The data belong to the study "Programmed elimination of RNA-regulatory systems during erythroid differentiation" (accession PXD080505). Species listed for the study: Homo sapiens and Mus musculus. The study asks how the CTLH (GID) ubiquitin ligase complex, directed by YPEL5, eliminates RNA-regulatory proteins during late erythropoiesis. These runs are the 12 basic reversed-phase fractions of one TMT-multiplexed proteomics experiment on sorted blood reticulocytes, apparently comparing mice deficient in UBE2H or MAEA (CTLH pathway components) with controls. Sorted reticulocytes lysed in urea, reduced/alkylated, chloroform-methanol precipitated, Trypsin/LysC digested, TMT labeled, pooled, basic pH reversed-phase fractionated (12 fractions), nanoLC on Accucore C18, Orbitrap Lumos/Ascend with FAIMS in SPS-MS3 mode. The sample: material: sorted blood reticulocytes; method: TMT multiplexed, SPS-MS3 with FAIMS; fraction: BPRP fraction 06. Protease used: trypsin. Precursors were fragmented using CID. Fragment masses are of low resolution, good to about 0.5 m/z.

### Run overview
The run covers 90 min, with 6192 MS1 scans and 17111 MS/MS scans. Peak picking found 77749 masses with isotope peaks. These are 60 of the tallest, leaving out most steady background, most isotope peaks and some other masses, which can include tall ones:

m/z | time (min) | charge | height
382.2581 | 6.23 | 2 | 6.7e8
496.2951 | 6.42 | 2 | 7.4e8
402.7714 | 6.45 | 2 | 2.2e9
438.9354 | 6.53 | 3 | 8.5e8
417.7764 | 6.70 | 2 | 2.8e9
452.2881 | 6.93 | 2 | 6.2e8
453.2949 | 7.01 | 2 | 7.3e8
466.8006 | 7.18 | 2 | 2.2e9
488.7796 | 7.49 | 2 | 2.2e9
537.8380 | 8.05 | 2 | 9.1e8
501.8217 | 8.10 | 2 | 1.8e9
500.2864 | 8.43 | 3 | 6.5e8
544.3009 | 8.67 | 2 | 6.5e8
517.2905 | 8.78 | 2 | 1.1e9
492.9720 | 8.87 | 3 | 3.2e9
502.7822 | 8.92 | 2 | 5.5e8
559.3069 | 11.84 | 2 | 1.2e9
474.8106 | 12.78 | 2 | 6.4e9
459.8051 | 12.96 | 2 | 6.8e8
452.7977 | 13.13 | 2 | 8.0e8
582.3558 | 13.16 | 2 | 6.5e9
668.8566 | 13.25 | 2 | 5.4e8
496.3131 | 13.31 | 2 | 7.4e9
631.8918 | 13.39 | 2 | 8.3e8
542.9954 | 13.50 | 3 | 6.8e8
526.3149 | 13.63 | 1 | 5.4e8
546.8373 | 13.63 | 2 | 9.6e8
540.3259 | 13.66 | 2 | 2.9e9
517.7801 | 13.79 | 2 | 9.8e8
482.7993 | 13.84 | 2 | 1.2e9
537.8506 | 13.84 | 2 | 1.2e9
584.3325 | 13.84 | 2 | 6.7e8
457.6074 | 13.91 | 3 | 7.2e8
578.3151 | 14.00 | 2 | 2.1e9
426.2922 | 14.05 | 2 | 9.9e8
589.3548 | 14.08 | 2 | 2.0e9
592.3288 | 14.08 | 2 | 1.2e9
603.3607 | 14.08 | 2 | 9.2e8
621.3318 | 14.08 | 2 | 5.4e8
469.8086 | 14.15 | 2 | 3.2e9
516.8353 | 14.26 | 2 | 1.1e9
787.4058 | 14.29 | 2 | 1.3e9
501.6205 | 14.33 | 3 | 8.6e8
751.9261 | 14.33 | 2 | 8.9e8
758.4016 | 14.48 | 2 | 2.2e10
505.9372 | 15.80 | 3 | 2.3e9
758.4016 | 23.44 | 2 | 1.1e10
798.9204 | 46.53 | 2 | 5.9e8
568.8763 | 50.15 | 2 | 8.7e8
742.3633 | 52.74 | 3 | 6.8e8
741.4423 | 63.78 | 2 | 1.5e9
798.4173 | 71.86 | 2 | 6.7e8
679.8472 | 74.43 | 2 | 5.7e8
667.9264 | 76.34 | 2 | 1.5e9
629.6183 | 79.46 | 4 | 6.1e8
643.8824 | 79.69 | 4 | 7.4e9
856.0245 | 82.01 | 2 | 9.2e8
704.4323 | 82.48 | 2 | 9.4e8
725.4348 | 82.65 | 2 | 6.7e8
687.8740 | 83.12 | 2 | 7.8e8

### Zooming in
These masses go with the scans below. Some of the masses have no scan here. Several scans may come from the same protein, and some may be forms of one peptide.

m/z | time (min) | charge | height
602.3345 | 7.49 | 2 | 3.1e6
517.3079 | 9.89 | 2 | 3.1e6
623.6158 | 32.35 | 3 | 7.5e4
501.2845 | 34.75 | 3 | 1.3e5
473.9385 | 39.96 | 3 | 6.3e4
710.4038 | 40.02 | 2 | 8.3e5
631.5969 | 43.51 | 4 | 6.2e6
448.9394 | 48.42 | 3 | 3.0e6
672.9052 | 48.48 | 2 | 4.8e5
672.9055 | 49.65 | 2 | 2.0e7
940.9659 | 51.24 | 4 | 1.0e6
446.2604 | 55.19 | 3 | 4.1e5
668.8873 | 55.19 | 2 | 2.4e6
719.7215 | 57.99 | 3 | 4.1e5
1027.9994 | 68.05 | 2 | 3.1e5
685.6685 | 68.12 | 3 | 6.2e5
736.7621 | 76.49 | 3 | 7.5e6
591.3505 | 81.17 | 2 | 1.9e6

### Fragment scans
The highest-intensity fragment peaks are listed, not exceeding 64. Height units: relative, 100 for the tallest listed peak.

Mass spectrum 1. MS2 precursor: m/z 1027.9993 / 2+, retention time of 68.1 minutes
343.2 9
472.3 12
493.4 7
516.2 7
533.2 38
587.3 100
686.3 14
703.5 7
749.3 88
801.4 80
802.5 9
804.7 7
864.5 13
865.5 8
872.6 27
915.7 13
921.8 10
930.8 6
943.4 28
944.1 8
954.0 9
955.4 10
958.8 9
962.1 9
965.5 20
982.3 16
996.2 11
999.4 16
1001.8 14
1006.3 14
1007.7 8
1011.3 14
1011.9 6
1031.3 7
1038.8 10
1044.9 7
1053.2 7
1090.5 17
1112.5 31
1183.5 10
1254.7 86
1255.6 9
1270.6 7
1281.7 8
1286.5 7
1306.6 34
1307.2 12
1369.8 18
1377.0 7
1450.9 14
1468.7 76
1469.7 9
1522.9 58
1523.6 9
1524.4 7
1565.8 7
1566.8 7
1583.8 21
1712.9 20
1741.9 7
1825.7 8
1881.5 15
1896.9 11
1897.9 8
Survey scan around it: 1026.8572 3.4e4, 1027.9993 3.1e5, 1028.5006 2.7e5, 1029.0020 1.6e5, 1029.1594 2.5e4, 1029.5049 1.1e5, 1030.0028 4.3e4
What each peak is: 533.2 = y4, 749.3 = y6, 864.5 = y7, 965.5 = y8, 1112.5 = y9, 1183.5 = y10, 1254.7 = y11, 1369.8 = y12, 1468.7 = y13, 1583.8 = y14, 1712.9 = y15, 343.2 = b1, 472.3 = b2, 587.3 = b3, 686.3 = b4, 801.4 = b5, 872.6 = b6, 943.4 = b7, 1090.5 = b8, 1306.6 = b10, 1522.9 = b12, 516.2 = y4-NH3, 1565.8 = y14-H2O, 915.7 = a7, 802.5 = b5 13C, 865.5 = y7 13C, 1255.6 = y11 13C, 1469.7 = y13 13C, 1566.8 = y14-H2O 13C
Plausible peptides:
1. (tmt)-LEDVDAAFTDTDC(cam)VVR - very strong

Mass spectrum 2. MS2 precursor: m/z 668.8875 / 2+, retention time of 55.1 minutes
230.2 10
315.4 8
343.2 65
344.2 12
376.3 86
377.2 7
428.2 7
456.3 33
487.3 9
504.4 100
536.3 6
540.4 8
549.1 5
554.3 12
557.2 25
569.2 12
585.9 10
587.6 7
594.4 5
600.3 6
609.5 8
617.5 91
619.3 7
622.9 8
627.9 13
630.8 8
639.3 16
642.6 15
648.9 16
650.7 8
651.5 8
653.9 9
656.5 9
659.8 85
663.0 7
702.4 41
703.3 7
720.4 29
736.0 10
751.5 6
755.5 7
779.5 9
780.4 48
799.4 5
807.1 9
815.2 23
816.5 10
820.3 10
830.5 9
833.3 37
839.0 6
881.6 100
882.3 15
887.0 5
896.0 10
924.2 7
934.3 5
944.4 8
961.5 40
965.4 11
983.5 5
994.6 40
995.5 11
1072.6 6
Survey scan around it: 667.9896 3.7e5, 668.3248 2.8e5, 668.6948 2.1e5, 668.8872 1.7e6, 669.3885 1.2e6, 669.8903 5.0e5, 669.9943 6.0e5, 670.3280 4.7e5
What each peak is: 376.3 = y1, 504.4 = y2, 617.5 = y3, 780.4 = y4, 881.6 = y5, 994.6 = y6, 554.3 = y7²⁺, 230.2 = b2, 343.2 = b3, 456.3 = b4, 557.2 = b5, 720.4 = b6, 833.3 = b7, 961.5 = b8, 487.3 = y2-NH3, 600.3 = y3-NH3, 702.4 = b6-H2O, 816.5 = b7-NH3, 944.4 = b8-NH3, 428.2 = a4, 659.8 = parent-H2O²⁺, 377.2 = y1 13C, 995.5 = y6 13C
Plausible peptides:
1. NDLITYLQK(tmt) - very strong

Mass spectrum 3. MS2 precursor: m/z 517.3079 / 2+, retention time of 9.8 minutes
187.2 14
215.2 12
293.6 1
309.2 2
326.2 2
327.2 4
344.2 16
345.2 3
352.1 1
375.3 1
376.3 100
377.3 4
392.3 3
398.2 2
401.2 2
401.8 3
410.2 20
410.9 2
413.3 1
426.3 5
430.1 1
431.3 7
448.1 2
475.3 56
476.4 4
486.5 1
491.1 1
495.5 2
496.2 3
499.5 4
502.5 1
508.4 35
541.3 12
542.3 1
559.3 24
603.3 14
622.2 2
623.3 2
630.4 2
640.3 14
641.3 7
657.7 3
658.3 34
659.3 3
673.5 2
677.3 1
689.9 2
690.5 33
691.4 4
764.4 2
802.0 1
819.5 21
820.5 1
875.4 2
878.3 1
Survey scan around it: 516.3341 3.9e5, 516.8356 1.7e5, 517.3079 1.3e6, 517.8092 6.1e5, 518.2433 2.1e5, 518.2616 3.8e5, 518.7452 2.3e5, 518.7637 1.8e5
What each peak is: 376.3 = y1, 475.3 = y2, 603.3 = y3, 690.5 = y4, 819.5 = y5, 410.2 = y5²⁺, 215.2 = b2, 344.2 = b3, 431.3 = b4, 559.3 = b5, 658.3 = b6, 327.2 = b3-NH3, 541.3 = b5-H2O, 640.3 = b6-H2O, 187.2 = a2, 508.4 = parent-H2O²⁺, 377.3 = y1 13C, 476.4 = y2 13C, 659.3 = b6 13C, 691.4 = y4 13C, 820.5 = y5 13C
Plausible peptides:
1. TLESQVK(tmt) - very strong

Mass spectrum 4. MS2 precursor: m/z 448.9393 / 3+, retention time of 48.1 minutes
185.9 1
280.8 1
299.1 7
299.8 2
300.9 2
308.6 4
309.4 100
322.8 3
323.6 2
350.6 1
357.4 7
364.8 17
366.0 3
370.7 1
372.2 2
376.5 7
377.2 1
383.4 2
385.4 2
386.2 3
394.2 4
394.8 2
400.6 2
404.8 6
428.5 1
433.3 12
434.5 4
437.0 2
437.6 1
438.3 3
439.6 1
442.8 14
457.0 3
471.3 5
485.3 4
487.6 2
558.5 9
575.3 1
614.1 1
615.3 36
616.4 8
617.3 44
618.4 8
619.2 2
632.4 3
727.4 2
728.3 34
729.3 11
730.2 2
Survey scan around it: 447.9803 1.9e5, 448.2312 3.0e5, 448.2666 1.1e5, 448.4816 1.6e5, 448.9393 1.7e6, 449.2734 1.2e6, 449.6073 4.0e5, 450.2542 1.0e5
What each peak is: 376.5 = y1, 433.3 = y2, 617.3 = y4, 309.4 = y4²⁺, 615.3 = b3, 728.3 = b4, 364.8 = b4²⁺, 457.0 = b6²⁺, 442.8 = parent-H2O³⁺, 616.4 = b3 13C, 618.4 = y4 13C, 729.3 = b4 13C
Plausible peptides:
1. (tmt)-FTHIPSGK(tmt) - very strong

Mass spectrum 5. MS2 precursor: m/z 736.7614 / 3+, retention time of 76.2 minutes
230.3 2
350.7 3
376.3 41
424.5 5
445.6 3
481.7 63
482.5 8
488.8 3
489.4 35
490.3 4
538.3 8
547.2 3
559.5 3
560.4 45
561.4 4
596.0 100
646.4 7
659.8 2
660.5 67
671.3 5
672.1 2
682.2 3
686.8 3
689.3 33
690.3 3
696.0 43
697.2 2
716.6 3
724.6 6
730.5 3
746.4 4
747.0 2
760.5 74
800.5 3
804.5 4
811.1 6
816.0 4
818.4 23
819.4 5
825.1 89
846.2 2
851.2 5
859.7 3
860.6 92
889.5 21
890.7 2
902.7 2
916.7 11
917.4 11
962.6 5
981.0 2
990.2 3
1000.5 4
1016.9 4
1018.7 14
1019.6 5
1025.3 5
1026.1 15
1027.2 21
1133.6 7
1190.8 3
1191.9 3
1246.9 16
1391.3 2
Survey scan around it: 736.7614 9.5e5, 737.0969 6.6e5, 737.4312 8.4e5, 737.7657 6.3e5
What each peak is: 376.3 = y1, 489.4 = y2, 560.4 = y3, 689.3 = y4, 818.4 = y5, 889.5 = y6, 1018.7 = y7, 1133.6 = y8, 1246.9 = y9, 350.7 = b2²⁺, 424.5 = b3²⁺, 962.6 = b4, 481.7 = b4²⁺, 538.3 = b5²⁺, 1190.8 = b6, 596.0 = b6²⁺, 660.5 = b7²⁺, 696.0 = b8²⁺, 760.5 = b9²⁺, 825.1 = b10²⁺, 860.6 = b11²⁺, 916.7 = b12²⁺, 800.5 = y5-H2O, 559.5 = a1, 490.3 = y2 13C, 561.4 = y3 13C, 690.3 = y4 13C, 819.4 = y5 13C, 890.7 = y6 13C, 1019.6 = y7 13C, 1191.9 = b6 13C
Plausible peptides:
1. (tmt)-K(tmt)IFDIDEAEEAIK(tmt) - very strong

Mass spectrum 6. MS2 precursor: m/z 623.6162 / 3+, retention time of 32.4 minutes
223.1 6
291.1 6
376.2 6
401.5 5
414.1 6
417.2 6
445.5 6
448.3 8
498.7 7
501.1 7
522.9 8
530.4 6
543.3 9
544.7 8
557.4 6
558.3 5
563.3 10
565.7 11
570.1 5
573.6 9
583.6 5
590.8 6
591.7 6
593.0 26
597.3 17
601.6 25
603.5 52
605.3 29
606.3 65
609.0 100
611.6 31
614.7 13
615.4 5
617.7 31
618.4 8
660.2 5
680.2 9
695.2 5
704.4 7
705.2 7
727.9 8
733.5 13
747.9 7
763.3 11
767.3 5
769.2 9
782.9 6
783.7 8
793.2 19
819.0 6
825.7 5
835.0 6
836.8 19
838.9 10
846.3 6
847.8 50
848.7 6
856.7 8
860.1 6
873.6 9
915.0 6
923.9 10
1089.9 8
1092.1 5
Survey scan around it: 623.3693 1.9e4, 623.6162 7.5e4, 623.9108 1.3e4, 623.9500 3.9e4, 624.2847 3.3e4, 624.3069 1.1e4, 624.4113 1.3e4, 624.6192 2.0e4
What each peak is: no assignments
Plausible peptides: no peptide assigned

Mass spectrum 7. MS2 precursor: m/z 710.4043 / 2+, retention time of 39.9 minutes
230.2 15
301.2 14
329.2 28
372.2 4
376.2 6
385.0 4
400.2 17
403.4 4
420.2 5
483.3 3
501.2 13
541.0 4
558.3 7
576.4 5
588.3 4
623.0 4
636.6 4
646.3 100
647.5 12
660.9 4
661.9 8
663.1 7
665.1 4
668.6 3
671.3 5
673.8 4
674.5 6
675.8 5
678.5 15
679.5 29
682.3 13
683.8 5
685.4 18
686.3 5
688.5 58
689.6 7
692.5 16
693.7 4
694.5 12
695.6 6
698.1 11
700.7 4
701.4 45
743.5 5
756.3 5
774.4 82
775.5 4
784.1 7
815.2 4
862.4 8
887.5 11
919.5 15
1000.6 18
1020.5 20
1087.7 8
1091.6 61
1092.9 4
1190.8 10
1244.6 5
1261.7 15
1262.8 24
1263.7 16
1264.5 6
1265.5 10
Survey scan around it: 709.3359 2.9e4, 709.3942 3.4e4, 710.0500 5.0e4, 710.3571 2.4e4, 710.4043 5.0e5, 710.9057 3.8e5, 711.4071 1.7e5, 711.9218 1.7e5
What each peak is: 420.2 = y4, 646.3 = y6, 862.4 = y8, 919.5 = y9, 1020.5 = y10, 1091.6 = y11, 329.2 = b1, 400.2 = b2, 501.2 = b3, 558.3 = b4, 774.4 = b6, 887.5 = b7, 1000.6 = b8, 1087.7 = b9, 483.3 = b3-H2O, 301.2 = a1, 701.4 = parent-H2O²⁺, 647.5 = y6 13C, 775.5 = b6 13C
Plausible peptides:
1. (tmt)-VATGTDLLSGTR - very strong

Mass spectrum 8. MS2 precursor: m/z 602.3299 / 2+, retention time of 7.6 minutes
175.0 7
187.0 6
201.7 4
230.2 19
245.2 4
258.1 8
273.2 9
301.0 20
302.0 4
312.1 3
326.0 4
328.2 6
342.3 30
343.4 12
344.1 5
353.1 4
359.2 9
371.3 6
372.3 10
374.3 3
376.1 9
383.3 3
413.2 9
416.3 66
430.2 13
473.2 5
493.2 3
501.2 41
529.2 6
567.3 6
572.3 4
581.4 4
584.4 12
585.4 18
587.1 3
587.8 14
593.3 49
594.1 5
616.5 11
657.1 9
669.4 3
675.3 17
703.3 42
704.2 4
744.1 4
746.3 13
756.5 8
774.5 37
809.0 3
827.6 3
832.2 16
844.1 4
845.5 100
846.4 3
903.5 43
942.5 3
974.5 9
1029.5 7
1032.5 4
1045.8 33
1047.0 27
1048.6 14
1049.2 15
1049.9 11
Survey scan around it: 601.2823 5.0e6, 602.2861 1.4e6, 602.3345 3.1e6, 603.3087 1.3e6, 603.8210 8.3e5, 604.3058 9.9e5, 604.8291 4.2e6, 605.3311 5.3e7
What each peak is: 175.0 = y1, 359.2 = y3, 430.2 = y4, 529.2 = y5, 616.5 = y6, 703.3 = y7, 832.2 = y8, 903.5 = y9, 301.0 = b1, 372.3 = b2, 501.2 = b3, 675.3 = b5, 774.5 = b6, 845.5 = b7, 942.5 = b8, 1029.5 = b9, 245.2 = y2-NH3, 342.3 = y3-NH3, 413.2 = y4-NH3, 273.2 = a1, 344.1 = a2, 473.2 = a3, 593.3 = parent-H2O²⁺, 704.2 = y7 13C, 846.4 = b7 13C
Plausible peptides:
1. (tmt)-AAESSVAPSR - very strong

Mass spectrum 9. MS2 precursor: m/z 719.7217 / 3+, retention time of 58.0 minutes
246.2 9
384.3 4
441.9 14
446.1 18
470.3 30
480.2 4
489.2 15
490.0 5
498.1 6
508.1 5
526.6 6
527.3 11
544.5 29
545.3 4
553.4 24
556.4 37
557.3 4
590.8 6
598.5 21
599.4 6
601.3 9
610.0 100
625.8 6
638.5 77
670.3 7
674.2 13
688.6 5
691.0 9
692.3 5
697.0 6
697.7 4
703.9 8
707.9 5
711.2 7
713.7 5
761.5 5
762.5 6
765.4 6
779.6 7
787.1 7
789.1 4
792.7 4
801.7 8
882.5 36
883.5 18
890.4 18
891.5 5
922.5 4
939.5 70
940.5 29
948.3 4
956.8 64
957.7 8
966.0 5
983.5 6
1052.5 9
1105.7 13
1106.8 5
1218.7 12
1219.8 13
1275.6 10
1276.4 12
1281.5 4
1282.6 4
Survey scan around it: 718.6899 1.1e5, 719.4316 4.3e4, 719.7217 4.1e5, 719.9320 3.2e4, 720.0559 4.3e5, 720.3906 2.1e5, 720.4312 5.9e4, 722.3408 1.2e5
What each peak is: 246.2 = y2, 556.4 = y5, 670.3 = y6, 882.5 = y8, 441.9 = y8²⁺, 939.5 = y9, 470.3 = y9²⁺, 1052.5 = y10, 590.8 = y11²⁺, 598.5 = b4, 761.5 = b5, 890.4 = b6, 1105.7 = b8, 553.4 = b8²⁺, 1218.7 = b9, 610.0 = b9²⁺, 638.5 = b10²⁺, 801.7 = b13²⁺, 956.8 = b16²⁺, 557.3 = y5 13C, 599.4 = b4 13C, 883.5 = y8 13C, 891.5 = b6 13C, 940.5 = y9 13C, 1106.8 = b8 13C
Plausible peptides:
1. (tmt)-ALAIYESQLGPDNPNVAR - very strong

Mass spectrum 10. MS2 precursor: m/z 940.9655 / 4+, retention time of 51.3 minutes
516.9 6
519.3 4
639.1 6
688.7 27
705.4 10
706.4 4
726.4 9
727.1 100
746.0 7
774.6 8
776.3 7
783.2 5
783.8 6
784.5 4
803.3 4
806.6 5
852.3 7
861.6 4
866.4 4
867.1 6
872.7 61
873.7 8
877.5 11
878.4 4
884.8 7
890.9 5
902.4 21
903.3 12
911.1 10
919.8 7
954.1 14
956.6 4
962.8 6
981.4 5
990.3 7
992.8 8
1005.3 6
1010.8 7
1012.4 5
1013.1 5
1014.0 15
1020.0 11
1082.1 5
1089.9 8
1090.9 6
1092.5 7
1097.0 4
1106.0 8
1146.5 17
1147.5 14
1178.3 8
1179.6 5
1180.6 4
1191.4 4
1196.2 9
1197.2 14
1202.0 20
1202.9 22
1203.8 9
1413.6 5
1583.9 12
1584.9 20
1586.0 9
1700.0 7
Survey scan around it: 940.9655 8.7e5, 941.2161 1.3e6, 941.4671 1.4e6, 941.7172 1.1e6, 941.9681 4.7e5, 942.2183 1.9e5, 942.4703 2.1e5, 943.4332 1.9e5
What each peak is: 519.3 = y5, 705.4 = y6, 776.3 = y7, 877.5 = y8, 1092.5 = y10, 1179.6 = y11, 1413.6 = y13, 1583.9 = y15, 872.7 = y20³⁺, 911.1 = y21³⁺, 954.1 = y22³⁺, 902.4 = b6, 1146.5 = b8, 1089.9 = b13²⁺, 727.1 = b13³⁺, 706.4 = y6 13C, 878.4 = y8 13C, 903.3 = b6 13C, 1147.5 = b8 13C, 1180.6 = y11 13C
Plausible peptides:
1. (tmt)-DEALEDEDSK(tmt)K(tmt)DDGISFSSQTAWAGSER - very strong

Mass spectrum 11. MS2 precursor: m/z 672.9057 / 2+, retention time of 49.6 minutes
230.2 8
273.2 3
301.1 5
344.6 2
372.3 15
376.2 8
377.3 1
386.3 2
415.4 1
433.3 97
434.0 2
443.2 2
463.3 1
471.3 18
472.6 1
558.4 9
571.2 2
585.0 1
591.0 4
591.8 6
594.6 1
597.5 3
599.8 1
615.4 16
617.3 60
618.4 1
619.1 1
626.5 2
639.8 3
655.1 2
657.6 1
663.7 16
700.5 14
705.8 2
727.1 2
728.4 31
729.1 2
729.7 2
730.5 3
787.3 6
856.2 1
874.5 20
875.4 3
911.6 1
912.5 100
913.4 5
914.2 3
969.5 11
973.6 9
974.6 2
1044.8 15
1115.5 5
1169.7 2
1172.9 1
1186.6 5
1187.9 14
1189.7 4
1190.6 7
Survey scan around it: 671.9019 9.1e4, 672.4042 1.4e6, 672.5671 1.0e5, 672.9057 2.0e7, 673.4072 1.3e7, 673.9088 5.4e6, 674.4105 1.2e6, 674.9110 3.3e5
Same neutral mass as scan 4, at another charge, but 2 min later. Shared peaks include that scan's b3, b4, y1, y2 and y4.
What each peak is: 376.2 = y1, 433.3 = y2, 617.3 = y4, 730.5 = y5, 615.4 = b3, 728.4 = b4, 912.5 = b6, 969.5 = b7, 700.5 = a4, 663.7 = parent-H2O²⁺, 618.4 = y4 13C, 913.4 = b6 13C
Plausible peptides:
1. (tmt)-FTHIPSGK(tmt) - strong

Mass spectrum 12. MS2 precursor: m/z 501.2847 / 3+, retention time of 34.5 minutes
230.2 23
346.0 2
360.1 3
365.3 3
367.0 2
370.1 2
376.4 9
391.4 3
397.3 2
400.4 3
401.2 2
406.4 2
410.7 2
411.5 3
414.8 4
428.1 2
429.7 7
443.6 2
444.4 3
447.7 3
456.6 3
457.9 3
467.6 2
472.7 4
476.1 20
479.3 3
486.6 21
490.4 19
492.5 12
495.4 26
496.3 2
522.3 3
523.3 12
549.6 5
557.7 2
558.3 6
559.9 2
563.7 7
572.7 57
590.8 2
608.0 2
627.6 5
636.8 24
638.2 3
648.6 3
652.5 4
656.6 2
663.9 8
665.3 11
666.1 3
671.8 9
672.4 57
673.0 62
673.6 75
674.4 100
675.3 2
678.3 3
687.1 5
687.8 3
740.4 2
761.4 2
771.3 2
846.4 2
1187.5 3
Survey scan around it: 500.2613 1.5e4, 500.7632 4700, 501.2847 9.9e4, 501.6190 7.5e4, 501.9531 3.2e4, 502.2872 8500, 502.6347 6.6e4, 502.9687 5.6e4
What each peak is: 376.4 = y1, 523.3 = y2, 674.4 = y3, 472.7 = y6²⁺, 522.3 = y7²⁺, 557.7 = y8²⁺, 230.2 = b3²⁺, 558.3 = b4, 490.4 = b8²⁺, 360.1 = a2, 495.4 = parent-H2O³⁺, 675.3 = y3 13C
Plausible peptides:
1. (tmt)-GTAVVNGEFK(tmt) plus a sodium ion in place of a proton (+21.982 Da), site not determined - strong

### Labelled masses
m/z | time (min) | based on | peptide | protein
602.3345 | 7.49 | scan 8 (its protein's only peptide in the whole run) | (tmt)-AAESSVAPSR | Mrps35 (rests on one peptide)
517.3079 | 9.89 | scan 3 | TLESQVK(tmt) | Nif3l1 (or a close relative)
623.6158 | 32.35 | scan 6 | unknown | -
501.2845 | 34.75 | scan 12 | (tmt)-GTAVVNGEFK(tmt) + a sodium ion in place of a proton (+21.982 Da) (site open) | Prdx3
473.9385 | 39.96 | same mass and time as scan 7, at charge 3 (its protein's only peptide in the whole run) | (tmt)-VATGTDLLSGTR | ALOX12B (rests on one peptide)
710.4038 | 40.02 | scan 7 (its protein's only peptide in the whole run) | (tmt)-VATGTDLLSGTR | ALOX12B (rests on one peptide)
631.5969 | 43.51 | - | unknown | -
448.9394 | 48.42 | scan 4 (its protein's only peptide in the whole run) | (tmt)-FTHIPSGK(tmt) | GALNT7 (rests on one peptide)
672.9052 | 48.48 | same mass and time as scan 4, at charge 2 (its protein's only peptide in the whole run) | (tmt)-FTHIPSGK(tmt) | GALNT7 (rests on one peptide)
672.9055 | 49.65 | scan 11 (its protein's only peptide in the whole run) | (tmt)-FTHIPSGK(tmt) | GALNT7 (rests on one peptide)
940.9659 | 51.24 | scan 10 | (tmt)-DEALEDEDSK(tmt)K(tmt)DDGISFSSQTAWAGSER | Eif2s2
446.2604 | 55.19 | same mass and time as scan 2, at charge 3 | NDLITYLQK(tmt) | Hectd1
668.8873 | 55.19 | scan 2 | NDLITYLQK(tmt) | Hectd1
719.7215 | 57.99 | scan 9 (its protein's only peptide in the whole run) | (tmt)-ALAIYESQLGPDNPNVAR | Klc4 (rests on one peptide)
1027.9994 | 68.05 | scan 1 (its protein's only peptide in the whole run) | (tmt)-LEDVDAAFTDTDC(cam)VVR | Usp19 (rests on one peptide)
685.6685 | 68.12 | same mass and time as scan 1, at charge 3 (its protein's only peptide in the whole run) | (tmt)-LEDVDAAFTDTDC(cam)VVR | Usp19 (rests on one peptide)
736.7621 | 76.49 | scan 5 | (tmt)-K(tmt)IFDIDEAEEAIK(tmt) | Eif2s2
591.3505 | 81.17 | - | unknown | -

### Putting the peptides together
- Scans 5 and 10: 2 peptides of Eukaryotic translation initiation factor 2 subunit 2 (Eif2s2, Q99L45). These scans cover residues 87-99 and 143-170 of its 331 residues.